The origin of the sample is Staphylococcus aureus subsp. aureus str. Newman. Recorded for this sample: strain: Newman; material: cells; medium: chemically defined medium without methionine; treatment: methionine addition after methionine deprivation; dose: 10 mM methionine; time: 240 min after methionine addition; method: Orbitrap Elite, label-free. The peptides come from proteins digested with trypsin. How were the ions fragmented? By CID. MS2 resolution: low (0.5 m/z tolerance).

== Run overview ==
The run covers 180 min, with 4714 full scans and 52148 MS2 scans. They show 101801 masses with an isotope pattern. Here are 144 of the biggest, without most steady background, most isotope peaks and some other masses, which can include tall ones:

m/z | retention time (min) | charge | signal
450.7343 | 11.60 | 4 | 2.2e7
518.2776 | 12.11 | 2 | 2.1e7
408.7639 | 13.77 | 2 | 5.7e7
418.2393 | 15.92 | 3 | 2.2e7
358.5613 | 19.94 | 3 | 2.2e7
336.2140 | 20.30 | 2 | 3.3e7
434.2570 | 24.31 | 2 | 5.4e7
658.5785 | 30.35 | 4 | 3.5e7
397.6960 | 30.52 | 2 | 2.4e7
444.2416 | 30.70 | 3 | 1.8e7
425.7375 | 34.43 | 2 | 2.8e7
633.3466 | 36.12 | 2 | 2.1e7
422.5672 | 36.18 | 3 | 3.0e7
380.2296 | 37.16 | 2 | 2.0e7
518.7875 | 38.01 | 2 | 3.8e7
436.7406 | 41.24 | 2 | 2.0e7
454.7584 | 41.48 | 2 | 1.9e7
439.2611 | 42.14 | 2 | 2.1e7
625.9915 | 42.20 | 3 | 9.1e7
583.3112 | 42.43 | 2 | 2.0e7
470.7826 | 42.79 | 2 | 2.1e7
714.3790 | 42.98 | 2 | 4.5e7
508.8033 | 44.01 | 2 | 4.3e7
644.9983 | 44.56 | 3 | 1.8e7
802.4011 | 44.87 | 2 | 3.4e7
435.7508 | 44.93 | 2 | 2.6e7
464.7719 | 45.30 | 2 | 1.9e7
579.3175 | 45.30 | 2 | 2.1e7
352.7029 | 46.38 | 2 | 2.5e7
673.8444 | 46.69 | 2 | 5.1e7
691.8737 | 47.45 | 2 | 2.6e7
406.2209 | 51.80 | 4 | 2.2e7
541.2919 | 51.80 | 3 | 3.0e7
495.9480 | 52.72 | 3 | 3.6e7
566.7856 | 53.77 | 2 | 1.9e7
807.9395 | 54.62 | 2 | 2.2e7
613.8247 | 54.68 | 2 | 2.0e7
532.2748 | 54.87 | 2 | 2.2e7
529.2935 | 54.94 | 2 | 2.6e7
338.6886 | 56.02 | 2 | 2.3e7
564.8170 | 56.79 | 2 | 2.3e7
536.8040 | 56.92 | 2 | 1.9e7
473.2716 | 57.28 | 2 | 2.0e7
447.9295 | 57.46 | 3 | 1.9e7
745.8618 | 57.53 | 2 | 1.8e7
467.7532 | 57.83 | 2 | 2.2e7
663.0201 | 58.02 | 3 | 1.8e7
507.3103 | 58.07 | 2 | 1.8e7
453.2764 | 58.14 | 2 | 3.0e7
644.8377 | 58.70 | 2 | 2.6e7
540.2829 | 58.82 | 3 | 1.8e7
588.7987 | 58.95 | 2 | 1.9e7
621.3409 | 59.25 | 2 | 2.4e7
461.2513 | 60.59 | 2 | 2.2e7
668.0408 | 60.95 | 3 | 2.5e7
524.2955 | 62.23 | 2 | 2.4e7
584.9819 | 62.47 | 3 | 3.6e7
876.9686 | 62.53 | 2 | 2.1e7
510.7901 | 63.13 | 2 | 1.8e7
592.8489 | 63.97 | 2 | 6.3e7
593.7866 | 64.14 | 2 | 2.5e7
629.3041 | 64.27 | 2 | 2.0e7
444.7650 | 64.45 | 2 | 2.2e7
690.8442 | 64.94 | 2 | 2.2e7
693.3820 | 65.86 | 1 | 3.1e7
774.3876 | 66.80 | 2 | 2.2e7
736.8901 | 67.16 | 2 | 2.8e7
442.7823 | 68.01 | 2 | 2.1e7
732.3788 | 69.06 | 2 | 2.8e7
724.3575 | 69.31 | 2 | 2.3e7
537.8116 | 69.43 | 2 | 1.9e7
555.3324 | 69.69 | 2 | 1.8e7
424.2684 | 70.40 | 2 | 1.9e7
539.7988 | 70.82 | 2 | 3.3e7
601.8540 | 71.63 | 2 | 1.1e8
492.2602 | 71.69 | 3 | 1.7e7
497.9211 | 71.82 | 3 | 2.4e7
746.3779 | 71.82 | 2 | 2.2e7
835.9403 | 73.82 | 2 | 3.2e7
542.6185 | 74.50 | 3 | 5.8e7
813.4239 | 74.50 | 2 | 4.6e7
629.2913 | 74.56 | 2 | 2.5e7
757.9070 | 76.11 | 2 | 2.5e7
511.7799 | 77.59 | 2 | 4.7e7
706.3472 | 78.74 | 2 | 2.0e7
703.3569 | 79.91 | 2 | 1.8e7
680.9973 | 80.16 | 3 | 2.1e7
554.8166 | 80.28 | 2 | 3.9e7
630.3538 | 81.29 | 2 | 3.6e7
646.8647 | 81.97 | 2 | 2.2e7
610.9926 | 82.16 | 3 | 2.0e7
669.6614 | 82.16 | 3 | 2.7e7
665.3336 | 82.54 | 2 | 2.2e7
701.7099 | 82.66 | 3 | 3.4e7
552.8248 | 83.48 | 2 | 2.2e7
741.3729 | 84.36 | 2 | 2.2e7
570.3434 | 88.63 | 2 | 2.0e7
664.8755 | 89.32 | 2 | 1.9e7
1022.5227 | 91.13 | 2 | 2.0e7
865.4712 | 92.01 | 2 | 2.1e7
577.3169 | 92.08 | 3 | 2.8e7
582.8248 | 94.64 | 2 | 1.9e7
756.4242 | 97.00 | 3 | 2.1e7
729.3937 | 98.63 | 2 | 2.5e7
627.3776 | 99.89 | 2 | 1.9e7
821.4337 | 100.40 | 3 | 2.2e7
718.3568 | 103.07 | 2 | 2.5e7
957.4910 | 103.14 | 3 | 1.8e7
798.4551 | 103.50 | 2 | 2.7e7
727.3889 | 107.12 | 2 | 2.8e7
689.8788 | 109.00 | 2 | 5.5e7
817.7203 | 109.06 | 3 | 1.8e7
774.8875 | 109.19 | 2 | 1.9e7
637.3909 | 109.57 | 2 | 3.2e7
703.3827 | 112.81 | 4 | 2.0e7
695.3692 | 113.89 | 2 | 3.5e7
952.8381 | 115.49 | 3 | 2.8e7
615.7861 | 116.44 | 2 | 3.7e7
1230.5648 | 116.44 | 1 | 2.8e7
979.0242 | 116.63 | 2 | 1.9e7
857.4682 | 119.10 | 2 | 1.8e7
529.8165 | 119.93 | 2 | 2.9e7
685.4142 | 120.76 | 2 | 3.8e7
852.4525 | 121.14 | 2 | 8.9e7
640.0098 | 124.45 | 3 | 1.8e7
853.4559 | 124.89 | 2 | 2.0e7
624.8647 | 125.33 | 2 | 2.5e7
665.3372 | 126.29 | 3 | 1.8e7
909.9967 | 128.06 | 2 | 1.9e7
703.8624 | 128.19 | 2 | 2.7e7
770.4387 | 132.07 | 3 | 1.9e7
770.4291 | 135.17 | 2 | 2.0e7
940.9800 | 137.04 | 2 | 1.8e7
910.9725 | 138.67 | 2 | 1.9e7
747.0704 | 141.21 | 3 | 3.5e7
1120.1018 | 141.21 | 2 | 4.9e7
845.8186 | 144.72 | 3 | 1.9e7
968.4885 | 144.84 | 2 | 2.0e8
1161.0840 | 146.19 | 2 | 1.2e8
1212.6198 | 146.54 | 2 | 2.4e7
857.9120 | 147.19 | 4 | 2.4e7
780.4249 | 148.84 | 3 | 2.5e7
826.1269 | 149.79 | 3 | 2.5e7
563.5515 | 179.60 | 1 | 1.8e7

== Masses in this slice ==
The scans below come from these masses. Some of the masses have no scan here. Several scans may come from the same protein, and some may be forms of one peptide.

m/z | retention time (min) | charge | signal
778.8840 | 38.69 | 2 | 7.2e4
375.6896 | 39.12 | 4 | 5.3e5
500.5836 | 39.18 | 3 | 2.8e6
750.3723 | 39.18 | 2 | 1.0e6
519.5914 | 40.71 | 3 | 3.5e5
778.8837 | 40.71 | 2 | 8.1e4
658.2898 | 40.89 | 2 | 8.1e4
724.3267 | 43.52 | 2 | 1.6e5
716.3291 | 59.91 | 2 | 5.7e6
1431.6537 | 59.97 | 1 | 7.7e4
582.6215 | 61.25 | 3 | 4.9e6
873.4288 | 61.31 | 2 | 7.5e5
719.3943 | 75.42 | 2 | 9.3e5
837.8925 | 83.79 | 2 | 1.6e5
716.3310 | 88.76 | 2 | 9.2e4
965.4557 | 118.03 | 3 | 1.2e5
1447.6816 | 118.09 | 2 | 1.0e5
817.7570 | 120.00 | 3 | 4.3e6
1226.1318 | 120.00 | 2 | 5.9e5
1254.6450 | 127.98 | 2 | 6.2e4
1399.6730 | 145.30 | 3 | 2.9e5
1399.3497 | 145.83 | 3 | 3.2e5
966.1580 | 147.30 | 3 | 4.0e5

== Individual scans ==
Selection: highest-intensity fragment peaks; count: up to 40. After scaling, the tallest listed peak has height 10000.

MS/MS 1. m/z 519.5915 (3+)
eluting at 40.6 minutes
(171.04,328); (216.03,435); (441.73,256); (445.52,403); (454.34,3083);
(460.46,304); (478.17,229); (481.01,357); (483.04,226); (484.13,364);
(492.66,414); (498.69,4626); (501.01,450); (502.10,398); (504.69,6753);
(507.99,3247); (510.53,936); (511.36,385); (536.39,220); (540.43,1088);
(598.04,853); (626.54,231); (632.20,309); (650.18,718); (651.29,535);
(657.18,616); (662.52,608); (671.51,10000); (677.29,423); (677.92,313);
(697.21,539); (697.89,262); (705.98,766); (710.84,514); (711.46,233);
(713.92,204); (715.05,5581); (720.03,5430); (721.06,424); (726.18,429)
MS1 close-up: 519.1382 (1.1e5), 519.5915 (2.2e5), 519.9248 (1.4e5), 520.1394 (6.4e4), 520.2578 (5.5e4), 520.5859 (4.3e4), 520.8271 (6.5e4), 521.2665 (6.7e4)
Best candidate: [+57.0215]-ASFDGDKKDFLEK (85%); or other (15%)
Assigned peaks:
- b2, 216.03
- y7^2, 454.34
- b4, 478.17
- y4, 536.39
- y9^2, 540.43
- y10^2, 598.04
- b6, 650.18
- y11^2, 671.51
- y12^2, 715.05

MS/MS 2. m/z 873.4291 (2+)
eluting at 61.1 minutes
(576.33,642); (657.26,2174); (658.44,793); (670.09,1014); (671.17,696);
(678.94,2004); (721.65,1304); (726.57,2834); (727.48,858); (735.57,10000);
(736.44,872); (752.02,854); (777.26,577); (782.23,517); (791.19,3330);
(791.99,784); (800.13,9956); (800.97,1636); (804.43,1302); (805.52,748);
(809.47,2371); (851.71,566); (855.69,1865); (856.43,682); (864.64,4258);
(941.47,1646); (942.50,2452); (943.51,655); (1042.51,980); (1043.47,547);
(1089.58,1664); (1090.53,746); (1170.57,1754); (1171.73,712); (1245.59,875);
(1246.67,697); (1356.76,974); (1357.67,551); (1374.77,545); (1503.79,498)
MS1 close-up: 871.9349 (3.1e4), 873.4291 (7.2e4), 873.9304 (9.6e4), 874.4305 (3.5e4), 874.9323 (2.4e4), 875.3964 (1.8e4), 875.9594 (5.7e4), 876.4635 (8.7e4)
Best candidate: KDKEGVFHTQWIEE (99%)
Assigned peaks:
- y4, 576.33
- b6, 657.26
- b6+i, 658.44
- b11^2 or y11-H2O^2, 678.94
- b12^2, 735.57
- y12^2, 752.02
- b13^2, 800.13
- b7, 804.43
- y13^2, 809.47
- prec-H2O^2, 864.64
- b8, 941.47
- y7, 942.50
- y7+i, 943.51
- b9, 1042.51
- b9+i, 1043.47
- y8, 1089.58
- y8+i, 1090.53
- b10, 1170.57
- b10+i, 1171.73
- y10, 1245.59
- y10+i, 1246.67
- b11, 1356.76
- y11, 1374.77

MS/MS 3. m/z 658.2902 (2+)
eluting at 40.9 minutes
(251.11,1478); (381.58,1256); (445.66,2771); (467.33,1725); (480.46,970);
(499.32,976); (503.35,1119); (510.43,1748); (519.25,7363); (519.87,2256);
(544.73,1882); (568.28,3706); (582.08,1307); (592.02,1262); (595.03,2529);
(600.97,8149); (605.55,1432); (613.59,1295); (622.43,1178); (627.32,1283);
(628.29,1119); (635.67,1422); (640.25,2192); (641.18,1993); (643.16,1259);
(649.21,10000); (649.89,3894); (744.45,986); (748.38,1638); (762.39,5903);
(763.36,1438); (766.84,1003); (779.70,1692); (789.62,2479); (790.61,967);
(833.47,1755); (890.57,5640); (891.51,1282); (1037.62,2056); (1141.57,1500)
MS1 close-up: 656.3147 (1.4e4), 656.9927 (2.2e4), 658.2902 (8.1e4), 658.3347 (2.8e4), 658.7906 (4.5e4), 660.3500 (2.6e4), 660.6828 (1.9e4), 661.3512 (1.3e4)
Best candidate: DYFGAH[+57.0215]TYER (90%)
Assigned peaks:
- a2, 251.11
- y3, 467.33
- y8-H2O^2, 510.43
- y8^2, 519.25
- y4, 568.28
- y9-H2O^2, 592.02
- y9^2, 600.97
- prec-H2O^2, 649.21
- y5-H2O, 744.45
- b6, 748.38
- y5, 762.39
- y5+i, 763.36
- y6, 833.47
- y7, 890.57
- y7+i, 891.51
- y8, 1037.62
- b9, 1141.57

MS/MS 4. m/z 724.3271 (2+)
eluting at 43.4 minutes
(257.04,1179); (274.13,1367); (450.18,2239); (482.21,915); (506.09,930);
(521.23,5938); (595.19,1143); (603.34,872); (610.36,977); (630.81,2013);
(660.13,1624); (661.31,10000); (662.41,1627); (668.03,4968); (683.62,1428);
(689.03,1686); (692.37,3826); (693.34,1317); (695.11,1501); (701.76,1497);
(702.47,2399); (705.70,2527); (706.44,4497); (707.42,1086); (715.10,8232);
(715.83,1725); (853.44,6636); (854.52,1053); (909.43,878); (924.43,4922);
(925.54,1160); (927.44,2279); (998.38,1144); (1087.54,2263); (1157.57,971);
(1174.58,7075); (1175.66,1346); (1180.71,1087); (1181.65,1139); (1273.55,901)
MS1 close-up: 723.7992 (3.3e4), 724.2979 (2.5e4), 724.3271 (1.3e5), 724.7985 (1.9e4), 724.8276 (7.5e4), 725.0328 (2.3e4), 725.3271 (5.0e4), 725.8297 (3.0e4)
Best candidate: IC[+57.0215]SYAQGFAQM[+15.9949]R (99%)
Assigned peaks:
- b2, 274.13
- y3, 450.18
- b4-H2O, 506.09
- y4, 521.23
- b5, 595.19
- y11^2, 668.03
- prec-H2O^2, 715.10
- y7, 853.44
- y7+i, 854.52
- b8-H2O, 909.43
- y8, 924.43
- y8+i, 925.54
- b8, 927.44
- b9, 998.38
- y9, 1087.54
- y10-NH3, 1157.57
- y10, 1174.58
- y10+i, 1175.66
- b11, 1273.55

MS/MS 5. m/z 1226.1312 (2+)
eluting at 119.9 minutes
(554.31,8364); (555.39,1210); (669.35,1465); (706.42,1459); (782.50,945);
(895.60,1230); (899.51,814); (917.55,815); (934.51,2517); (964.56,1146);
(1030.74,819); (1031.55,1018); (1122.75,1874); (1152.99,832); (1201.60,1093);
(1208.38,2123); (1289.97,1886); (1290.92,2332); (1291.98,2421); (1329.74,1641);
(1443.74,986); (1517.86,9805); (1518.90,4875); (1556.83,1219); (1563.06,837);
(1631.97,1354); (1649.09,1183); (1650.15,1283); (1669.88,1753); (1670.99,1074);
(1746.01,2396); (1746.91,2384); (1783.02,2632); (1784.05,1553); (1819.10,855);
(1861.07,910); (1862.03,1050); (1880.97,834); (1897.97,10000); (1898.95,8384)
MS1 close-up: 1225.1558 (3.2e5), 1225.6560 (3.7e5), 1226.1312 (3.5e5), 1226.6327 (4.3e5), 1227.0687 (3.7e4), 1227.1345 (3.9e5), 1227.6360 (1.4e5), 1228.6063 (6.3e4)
Best candidate: IKDAYDNNPGLQNLLLDPYFK (99%)
Assigned peaks:
- y4, 554.31
- y4+i, 555.39
- y5, 669.35
- b6, 706.42
- y6, 782.50
- y7, 895.60
- b8-NH3, 917.55
- b8, 934.51
- b9, 1031.55
- y9, 1122.75
- b11, 1201.60
- b12, 1329.74
- b13, 1443.74
- y13, 1517.86
- y13+i, 1518.90
- b14, 1556.83
- y14, 1631.97
- b15, 1669.88
- b15+i, 1670.99
- y15, 1746.01
- y15+i, 1746.91
- b16, 1783.02
- b16+i, 1784.05
- y16, 1861.07
- y16+i, 1862.03
- b17-NH3, 1880.97
- b17, 1897.97
- b17+i, 1898.95

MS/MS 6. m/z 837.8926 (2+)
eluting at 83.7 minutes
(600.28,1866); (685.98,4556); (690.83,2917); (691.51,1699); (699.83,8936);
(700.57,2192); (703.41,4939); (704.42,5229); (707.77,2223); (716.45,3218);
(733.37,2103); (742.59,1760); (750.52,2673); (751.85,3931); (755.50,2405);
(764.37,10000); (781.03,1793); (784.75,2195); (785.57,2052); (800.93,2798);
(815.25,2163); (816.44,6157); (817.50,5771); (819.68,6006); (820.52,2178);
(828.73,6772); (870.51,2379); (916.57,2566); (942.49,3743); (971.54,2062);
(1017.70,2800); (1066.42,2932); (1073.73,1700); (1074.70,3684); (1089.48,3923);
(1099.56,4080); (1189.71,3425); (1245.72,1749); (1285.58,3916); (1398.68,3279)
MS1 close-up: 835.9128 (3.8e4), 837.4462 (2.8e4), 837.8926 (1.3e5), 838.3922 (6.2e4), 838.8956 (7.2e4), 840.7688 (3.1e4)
Best candidate: [+57.0215]-DKEGVFHTQWIEE (50%); or D[+57.0215]KEGVFHTQWIEE (25%); or DK[+57.0215]EGVFHTQWIEE (5%); or DKE[+57.0215]GVFHTQWIEE (5%)
The peaks do not settle the modification site.
Assigned peaks, taking the likeliest candidate:
- b11^2, 699.83
- y5, 704.42
- b6, 733.37
- y12^2, 751.85
- b12^2, 764.37
- prec-H2O^2, 828.73
- b7, 870.51
- y7, 942.49
- b8, 971.54
- y8, 1089.48
- b9, 1099.56
- y10, 1245.72
- b10, 1285.58
- b11, 1398.68

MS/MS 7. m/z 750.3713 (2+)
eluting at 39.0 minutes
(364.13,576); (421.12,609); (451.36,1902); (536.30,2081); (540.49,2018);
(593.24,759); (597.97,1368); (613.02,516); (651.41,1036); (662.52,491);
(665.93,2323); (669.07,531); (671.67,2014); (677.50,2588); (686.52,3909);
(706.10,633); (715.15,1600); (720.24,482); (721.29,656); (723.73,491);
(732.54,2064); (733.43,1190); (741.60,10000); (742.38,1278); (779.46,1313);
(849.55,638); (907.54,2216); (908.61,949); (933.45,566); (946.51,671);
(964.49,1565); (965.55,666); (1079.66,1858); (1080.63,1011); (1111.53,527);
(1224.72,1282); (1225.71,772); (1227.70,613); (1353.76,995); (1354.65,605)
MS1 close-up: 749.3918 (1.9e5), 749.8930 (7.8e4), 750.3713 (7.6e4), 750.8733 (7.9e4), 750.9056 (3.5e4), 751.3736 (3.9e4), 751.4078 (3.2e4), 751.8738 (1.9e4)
Against scan 1, this peptide measures about 57.02 Da lighter. Recurring here: that scan's y4, y9^2, y10^2, y11^2 and y12^2. Shifted by that mass: scan 1's b4 to 421.12, b6 to 593.24.
Best candidate: ASFDGDKKDFLEK (99%)
Assigned peaks:
- b4, 421.12
- y4, 536.30
- y9^2, 540.49
- b6, 593.24
- y10^2, 597.97
- b11^2, 613.02
- y5, 651.41
- y11-H2O^2, 662.52
- y11^2, 671.67
- b12^2, 677.50
- y12-H2O^2, 706.10
- y12^2, 715.15
- b7, 721.29
- prec-H2O^2, 741.60
- y6, 779.46
- b8, 849.55
- y7, 907.54
- y7+i, 908.61
- b9-H2O, 946.51
- b9, 964.49
- b9+i, 965.55
- y9, 1079.66
- y9+i, 1080.63
- b10, 1111.53
- b11, 1224.72
- b11+i, 1225.71
- b12, 1353.76
- b12+i, 1354.65

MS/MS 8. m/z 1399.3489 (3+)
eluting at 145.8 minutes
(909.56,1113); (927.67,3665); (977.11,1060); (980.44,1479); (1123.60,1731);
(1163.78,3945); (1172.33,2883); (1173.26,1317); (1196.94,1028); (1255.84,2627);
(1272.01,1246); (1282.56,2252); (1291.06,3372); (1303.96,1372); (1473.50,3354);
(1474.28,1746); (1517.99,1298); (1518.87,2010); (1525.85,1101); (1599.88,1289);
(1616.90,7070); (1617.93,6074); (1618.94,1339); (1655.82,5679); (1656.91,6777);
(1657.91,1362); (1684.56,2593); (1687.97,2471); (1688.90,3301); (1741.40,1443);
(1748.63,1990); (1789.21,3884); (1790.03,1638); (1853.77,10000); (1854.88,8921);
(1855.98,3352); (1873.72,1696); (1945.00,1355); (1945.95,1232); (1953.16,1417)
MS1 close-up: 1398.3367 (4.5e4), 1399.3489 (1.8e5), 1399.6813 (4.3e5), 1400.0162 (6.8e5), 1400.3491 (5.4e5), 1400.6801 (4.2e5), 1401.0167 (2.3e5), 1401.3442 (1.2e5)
Best candidate: NIVTEYQDALRDVVATGVQNGVPTPGFSSSINYYDSYR (90%)
Assigned peaks:
- y16^2, 927.67
- y17^2, 977.11
- y7, 980.44
- b22^2, 1172.33
- y24^2 or y35^3, 1291.06
- b14-NH3 or b31-H2O^2, 1599.88
- b14, 1616.90
- b14+i, 1617.93
- y14, 1655.82
- b32-H2O^2, 1656.91
- b15, 1687.97
- y16, 1853.77
- y16+i, 1854.88
- b18, 1945.00
- b18+i, 1945.95
- y17, 1953.16

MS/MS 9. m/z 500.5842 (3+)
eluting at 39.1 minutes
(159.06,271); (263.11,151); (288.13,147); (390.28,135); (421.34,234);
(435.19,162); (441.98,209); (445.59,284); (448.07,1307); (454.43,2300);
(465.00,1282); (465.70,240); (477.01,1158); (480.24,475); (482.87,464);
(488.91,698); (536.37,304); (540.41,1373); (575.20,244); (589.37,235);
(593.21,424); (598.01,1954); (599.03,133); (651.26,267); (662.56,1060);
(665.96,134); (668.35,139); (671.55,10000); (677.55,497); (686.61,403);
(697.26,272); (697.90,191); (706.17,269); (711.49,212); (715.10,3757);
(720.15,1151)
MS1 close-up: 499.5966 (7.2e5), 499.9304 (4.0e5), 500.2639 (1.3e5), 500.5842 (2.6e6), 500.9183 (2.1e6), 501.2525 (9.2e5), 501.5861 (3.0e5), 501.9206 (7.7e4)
Same neutral mass as scan 7, in a different charge state and at about the same time. Recurring here: that scan's b6, b12^2, y4, y5, y9^2, y10^2, y11^2 and y12^2.
Best candidate: ASFDGDKKDFLEK (99%)
Assigned peaks:
- b2, 159.06
- b4, 421.34
- y11^3, 448.07
- y7^2, 454.43
- y12^3, 477.01
- b9^2, 482.87
- y4, 536.37
- y9^2, 540.41
- b6-H2O, 575.20
- b6, 593.21
- y10^2, 598.01
- y5, 651.26
- y11-H2O^2, 662.56
- y11^2, 671.55
- b12^2, 677.55
- y12^2, 715.10

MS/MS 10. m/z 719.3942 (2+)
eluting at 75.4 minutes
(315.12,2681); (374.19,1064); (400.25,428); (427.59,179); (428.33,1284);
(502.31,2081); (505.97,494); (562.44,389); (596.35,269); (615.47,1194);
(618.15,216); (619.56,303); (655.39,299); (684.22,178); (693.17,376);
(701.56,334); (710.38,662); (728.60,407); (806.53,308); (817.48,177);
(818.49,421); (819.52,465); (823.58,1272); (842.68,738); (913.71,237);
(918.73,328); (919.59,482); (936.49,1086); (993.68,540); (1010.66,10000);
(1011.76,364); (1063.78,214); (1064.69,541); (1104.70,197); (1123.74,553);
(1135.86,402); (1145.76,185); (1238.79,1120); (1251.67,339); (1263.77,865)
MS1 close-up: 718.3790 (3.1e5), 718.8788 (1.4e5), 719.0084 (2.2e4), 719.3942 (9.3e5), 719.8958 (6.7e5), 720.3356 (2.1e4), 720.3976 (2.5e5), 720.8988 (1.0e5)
Best candidate: [+57.0215]-AADLPANLIQAQR (75%); or other (25%)
Assigned peaks:
- b3, 315.12
- y3, 374.19
- a4, 400.25
- b4, 428.33
- y4, 502.31
- y9^2, 505.97
- y10^2, 562.44
- b6, 596.35
- y5, 615.47
- y12^2, 655.39
- y6, 728.60
- b8-NH3, 806.53
- b8, 823.58
- y7, 842.68
- y8, 913.71
- b9-H2O, 918.73
- b9-NH3, 919.59
- b9, 936.49
- y9-NH3, 993.68
- y9, 1010.66
- y9+i, 1011.76
- b10, 1064.69
- y10, 1123.74
- b11, 1135.86
- y11, 1238.79
- b12, 1263.77

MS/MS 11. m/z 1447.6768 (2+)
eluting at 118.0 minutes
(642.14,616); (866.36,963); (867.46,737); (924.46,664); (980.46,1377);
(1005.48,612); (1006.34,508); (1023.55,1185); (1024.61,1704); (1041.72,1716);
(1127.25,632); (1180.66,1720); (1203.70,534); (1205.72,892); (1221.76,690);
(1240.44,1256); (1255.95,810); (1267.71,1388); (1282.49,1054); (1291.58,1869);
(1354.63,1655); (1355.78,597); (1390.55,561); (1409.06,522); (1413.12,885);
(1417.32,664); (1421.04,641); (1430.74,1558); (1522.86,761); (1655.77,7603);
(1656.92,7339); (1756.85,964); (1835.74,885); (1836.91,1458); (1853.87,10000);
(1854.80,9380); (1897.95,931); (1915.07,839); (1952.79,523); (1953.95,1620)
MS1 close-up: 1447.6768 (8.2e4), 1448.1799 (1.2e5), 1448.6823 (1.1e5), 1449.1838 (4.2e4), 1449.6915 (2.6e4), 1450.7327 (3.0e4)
Against scan 8, the neutral mass is about 1301.69 Da lighter. The peaks in common include that scan's y7, y14 and y16.
Best candidate: DVVATGVQN[+0.9840]GVPTPGFSSSINYYDSYR (90%); or DVVATGVQ[+0.9840]NGVPTPGFSSSINYYDSYR (5%)
The peaks do not settle the modification site.
Assigned peaks, taking the likeliest candidate:
- y6, 866.36
- b10-H2O, 924.46
- y7, 980.46
- y18^2, 1005.48
- b11-H2O, 1023.55
- b11-NH3, 1024.61
- b11, 1041.72
- y20^2, 1127.25
- y9, 1180.66
- b13-H2O, 1221.76
- y23^2, 1255.95
- y10, 1267.71
- y24^2, 1291.58
- y11, 1354.63
- y11+i, 1355.78
- y26^2, 1390.55
- b16-H2O, 1522.86
- y14, 1655.77
- y14+i, 1656.92
- y15, 1756.85
- y16-NH3, 1836.91
- y16, 1853.87
- y16+i, 1854.80
- b20-NH3, 1897.95
- b20, 1915.07

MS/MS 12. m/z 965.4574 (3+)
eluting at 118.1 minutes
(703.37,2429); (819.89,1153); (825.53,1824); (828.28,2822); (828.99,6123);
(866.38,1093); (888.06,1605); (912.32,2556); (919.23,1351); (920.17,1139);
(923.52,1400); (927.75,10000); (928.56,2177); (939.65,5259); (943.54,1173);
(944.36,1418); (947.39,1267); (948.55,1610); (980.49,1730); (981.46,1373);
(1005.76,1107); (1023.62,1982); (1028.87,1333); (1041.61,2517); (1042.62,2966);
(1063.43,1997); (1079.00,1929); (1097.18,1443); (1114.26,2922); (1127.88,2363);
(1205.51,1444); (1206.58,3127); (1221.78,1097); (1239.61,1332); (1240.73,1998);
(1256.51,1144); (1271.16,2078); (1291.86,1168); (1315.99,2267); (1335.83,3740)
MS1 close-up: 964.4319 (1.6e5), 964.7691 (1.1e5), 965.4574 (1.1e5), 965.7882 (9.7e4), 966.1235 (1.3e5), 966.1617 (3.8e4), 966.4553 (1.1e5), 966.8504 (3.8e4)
Same neutral mass as scan 11, at another charge and at about the same time. Shared peaks include that scan's b11, y6, y7 and y18^2.
Best candidate: DVVATGVQN[+0.9840]GVPTPGFSSSINYYDSYR (65%); or DVVATGVQ[+0.9840]NGVPTPGFSSSINYYDSYR (5%); or other (30%)
The peaks do not settle the modification site.
Assigned peaks, taking the likeliest candidate:
- y5, 703.37
- y6, 866.38
- y16^2, 927.75
- y7, 980.49
- y7+i, 981.46
- y18^2, 1005.76
- b11-H2O, 1023.62
- b11, 1041.61
- y19^2, 1063.43
- y22^2, 1205.51
- b13, 1239.61

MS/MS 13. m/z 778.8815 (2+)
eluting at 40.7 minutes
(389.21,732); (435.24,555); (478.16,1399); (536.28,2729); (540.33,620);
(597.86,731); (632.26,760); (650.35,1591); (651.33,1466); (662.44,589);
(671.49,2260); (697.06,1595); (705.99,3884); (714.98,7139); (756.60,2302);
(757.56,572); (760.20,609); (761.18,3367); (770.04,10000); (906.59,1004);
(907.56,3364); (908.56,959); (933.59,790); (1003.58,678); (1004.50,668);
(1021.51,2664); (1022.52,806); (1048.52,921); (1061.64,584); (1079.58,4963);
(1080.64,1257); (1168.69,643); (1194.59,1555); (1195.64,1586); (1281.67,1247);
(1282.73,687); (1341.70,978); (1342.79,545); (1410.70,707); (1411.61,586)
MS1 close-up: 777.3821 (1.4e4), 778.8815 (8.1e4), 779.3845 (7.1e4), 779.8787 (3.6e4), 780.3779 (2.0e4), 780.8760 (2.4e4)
The same neutral mass as scan 1, at another charge and at about the same time. Shared peaks include that scan's b4, b6, y4, y9^2, y10^2, y11^2 and y12^2.
Best candidate: [+57.0215]-ASFDGDKKDFLEK (90%)
Assigned peaks:
- y3, 389.21
- b4, 478.16
- y4, 536.28
- y9^2, 540.33
- y10^2, 597.86
- b6-H2O, 632.26
- b6, 650.35
- y5, 651.33
- y11-H2O^2, 662.44
- y11^2, 671.49
- b12^2 or y12-H2O^2, 705.99
- y12^2, 714.98
- b7-H2O, 760.20
- prec-H2O^2, 770.04
- b8, 906.59
- y7, 907.56
- y7+i, 908.56
- b9-H2O, 1003.58
- b9, 1021.51
- y8, 1022.52
- y9-H2O, 1061.64
- y9, 1079.58
- y9+i, 1080.64
- b10, 1168.69
- y10, 1194.59
- b11, 1281.67
- b11+i, 1282.73
- y11, 1341.70
- y11+i, 1342.79

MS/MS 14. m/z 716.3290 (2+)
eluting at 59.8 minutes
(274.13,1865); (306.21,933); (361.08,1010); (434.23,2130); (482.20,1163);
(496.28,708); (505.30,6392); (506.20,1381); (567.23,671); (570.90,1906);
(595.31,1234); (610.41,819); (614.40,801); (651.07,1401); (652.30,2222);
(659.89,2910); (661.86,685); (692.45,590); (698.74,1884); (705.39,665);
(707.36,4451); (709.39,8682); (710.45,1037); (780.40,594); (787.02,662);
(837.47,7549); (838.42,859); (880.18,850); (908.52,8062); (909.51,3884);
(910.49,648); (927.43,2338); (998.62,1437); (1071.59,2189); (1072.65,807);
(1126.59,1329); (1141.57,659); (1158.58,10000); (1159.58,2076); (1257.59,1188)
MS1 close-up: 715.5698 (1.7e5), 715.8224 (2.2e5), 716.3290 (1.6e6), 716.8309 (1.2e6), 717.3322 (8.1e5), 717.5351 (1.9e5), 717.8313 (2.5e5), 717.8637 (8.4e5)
Against scan 4, this peptide measures about 16.00 Da lighter. Shared peaks include that scan's b2, b5, b8 and b9. Shifted by that mass: scan 4's b11 to 1257.59, y3 to 434.23, y4 to 505.30, y7 to 837.47, y8 to 908.52.
Best candidate: IC[+57.0215]SYAQGFAQMR (99%)
Assigned peaks:
- b2, 274.13
- y2, 306.21
- b3, 361.08
- y3, 434.23
- a4, 496.28
- y4, 505.30
- a5, 567.23
- y10-H2O^2, 570.90
- b5, 595.31
- y11-H2O^2, 651.07
- y5, 652.30
- y11^2, 659.89
- y6-NH3, 692.45
- b6-H2O, 705.39
- prec-H2O^2, 707.36
- y6, 709.39
- y6+i, 710.45
- b7, 780.40
- y7, 837.47
- y7+i, 838.42
- y8, 908.52
- y8+i, 909.51
- b8, 927.43
- b9, 998.62
- y9, 1071.59
- y9+i, 1072.65
- b10, 1126.59
- y10-NH3, 1141.57
- y10, 1158.58
- y10+i, 1159.58
- b11, 1257.59

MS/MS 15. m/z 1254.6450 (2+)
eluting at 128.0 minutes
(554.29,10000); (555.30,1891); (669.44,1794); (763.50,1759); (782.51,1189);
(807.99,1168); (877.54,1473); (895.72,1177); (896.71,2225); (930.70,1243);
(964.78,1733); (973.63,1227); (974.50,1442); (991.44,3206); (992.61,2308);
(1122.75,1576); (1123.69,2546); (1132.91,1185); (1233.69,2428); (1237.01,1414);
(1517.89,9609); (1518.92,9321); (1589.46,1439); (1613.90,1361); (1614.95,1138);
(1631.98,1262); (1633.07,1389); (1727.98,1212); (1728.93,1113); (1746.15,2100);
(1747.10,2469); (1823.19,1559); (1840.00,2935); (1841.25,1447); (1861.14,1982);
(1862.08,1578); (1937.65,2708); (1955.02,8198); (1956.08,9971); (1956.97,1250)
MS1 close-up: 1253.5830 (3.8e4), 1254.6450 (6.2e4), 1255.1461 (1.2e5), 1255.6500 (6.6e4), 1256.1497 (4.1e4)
Best candidate: [+57.0215]-IKDAYDNNPGLQNLLLDPYFK (30%); or other (70%)
Assigned peaks:
- y4, 554.29
- y4+i, 555.30
- y5, 669.44
- b6, 763.50
- y6, 782.51
- b7, 877.54
- y7, 895.72
- b8-H2O, 973.63
- b8-NH3, 974.50
- b8, 991.44
- b8+i, 992.61
- y9, 1122.75
- y10-NH3, 1233.69
- y13, 1517.89
- y13+i, 1518.92
- b14, 1613.90
- b14+i, 1614.95
- y14, 1631.98
- y14+i, 1633.07
- y15-H2O, 1727.98
- y15-H2O+i, 1728.93
- y15, 1746.15
- y15+i, 1747.10
- b16, 1840.00
- y16, 1861.14
- y16+i, 1862.08
- b17, 1955.02
- b17+i, 1956.08

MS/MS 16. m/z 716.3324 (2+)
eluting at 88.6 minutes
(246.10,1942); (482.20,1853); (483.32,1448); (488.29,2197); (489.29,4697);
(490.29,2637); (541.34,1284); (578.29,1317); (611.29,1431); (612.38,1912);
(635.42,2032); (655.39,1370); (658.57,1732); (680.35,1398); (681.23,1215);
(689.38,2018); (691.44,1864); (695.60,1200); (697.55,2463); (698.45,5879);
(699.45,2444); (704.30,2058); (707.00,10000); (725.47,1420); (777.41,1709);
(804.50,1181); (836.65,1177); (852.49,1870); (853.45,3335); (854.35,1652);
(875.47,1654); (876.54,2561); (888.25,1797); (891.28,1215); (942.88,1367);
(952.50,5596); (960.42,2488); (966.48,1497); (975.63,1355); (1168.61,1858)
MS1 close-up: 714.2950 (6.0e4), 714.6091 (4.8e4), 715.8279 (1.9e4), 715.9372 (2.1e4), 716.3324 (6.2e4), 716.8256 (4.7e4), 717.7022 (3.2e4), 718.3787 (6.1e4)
Best candidate: unassigned

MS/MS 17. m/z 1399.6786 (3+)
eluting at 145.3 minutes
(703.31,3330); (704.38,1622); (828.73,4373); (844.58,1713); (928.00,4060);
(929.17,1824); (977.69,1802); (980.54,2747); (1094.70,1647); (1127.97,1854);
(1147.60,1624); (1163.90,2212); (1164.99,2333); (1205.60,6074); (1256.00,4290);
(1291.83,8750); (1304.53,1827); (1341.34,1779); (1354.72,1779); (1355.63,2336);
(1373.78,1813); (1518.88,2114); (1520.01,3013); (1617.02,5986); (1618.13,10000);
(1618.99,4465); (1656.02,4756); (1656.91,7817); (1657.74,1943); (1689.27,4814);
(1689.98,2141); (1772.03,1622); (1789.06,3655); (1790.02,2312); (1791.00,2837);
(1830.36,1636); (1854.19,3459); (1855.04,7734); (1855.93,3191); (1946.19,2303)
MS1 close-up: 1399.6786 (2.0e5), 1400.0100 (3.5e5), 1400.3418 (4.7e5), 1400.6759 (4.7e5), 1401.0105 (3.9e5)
Best candidate: NIVTEYQDALRDVVATGVQNGVPTPGFSSSIN[+0.9840]YYDSYR (60%); or NIVTEYQDALRDVVATGVQN[+0.9840]GVPTPGFSSSINYYDSYR (10%); or other (30%)
The peaks do not settle the modification site.
Assigned peaks, taking the likeliest candidate:
- y5, 703.31
- y5+i, 704.38
- b15^2, 844.58
- y16^2, 928.00
- y17^2, 977.69
- y8, 1094.70
- b10, 1147.60
- y23^2, 1256.00
- y11, 1355.63
- b14, 1617.02
- y30^2, 1618.13
- y14, 1656.91
- y14+i, 1657.74
- b16-NH3, 1772.03
- b16, 1789.06
- b16+i, 1790.02
- y16, 1855.04
- y16+i, 1855.93

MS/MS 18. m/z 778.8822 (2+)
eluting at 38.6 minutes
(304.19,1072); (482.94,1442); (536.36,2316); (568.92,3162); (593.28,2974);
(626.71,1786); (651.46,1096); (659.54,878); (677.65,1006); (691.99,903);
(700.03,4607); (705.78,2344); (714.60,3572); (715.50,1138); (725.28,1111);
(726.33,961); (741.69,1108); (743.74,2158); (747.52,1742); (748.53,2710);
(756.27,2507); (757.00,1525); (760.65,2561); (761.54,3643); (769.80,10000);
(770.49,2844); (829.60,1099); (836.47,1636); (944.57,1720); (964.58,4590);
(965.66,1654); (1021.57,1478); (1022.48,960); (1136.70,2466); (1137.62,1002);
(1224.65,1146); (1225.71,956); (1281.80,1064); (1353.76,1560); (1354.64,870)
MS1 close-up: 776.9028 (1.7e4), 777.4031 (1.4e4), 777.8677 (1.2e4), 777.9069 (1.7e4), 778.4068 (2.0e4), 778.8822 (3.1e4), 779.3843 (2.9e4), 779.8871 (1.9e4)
Same precursor as scan 13, but 2 min earlier. A modification may sit on another residue here, which would move the fragments between the two sites. Shared peaks include that scan's b9, b11, y4 and y5.
Best candidate: ASFDGDKK[+57.0215]DFLEK (65%); or ASFDGDK[+57.0215]KDFLEK (5%); or other (30%)
The peaks do not settle the modification site.
Assigned peaks, taking the likeliest candidate:
- y7^2, 482.94
- y4, 536.36
- y9^2, 568.92
- b6, 593.28
- y5, 651.46
- y11^2, 700.03
- prec-H2O^2, 769.80
- y6, 836.47
- y7, 964.58
- y7+i, 965.66
- b9, 1021.57
- b9+i, 1022.48
- y9, 1136.70
- y9+i, 1137.62
- b11, 1281.80

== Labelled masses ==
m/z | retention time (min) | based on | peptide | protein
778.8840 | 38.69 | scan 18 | ASFDGDKK[+57.0215]DFLEK (uncertain) | gnd, if the peptide is right
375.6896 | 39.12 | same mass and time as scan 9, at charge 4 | ASFDGDKKDFLEK | gnd
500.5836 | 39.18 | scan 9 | ASFDGDKKDFLEK | gnd
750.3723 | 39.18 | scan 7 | ASFDGDKKDFLEK | gnd
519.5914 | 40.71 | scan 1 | [+57.0215]-ASFDGDKKDFLEK | gnd
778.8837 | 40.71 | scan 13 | [+57.0215]-ASFDGDKKDFLEK | gnd
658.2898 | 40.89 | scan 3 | DYFGAH[+57.0215]TYER | gnd
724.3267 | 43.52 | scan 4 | IC[+57.0215]SYAQGFAQM[+15.9949]R | gnd
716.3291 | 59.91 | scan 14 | IC[+57.0215]SYAQGFAQMR | gnd
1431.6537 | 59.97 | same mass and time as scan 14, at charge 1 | IC[+57.0215]SYAQGFAQMR | gnd
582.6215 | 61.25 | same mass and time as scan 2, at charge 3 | KDKEGVFHTQWIEE | gnd
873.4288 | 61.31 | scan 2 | KDKEGVFHTQWIEE | gnd
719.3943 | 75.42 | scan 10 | [+57.0215]-AADLPANLIQAQR (uncertain) | gnd, if the peptide is right
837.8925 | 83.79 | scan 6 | [+57.0215]-DKEGVFHTQWIEE (site uncertain) | gnd
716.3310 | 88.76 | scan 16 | unlabelled | -
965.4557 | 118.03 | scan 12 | DVVATGVQN[+0.9840]GVPTPGFSSSINYYDSYR (uncertain) | gnd, if the peptide is right
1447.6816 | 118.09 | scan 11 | DVVATGVQN[+0.9840]GVPTPGFSSSINYYDSYR (site uncertain) | gnd
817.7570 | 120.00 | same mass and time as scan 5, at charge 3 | IKDAYDNNPGLQNLLLDPYFK | gnd
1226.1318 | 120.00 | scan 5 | IKDAYDNNPGLQNLLLDPYFK | gnd
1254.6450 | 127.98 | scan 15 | [+57.0215]-IKDAYDNNPGLQNLLLDPYFK (only a guess) | gnd, if the peptide is right
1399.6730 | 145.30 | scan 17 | NIVTEYQDALRDVVATGVQNGVPTPGFSSSIN[+0.9840]YYDSYR (uncertain) | gnd, if the peptide is right
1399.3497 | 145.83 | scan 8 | NIVTEYQDALRDVVATGVQNGVPTPGFSSSINYYDSYR | gnd
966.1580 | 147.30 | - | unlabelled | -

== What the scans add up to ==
- Scans 1, 2, 3, 4, 5, 6, 7, 8, 9, 11, 13 and 14: 8 peptides of 6-phosphogluconate dehydrogenase, decarboxylating (gnd, P63334). These scans cover residues 307-319, 329-340, 373-431 and 445-468 of its 468 residues. Scans 10, 12, 15, 17 and 18 may belong here too.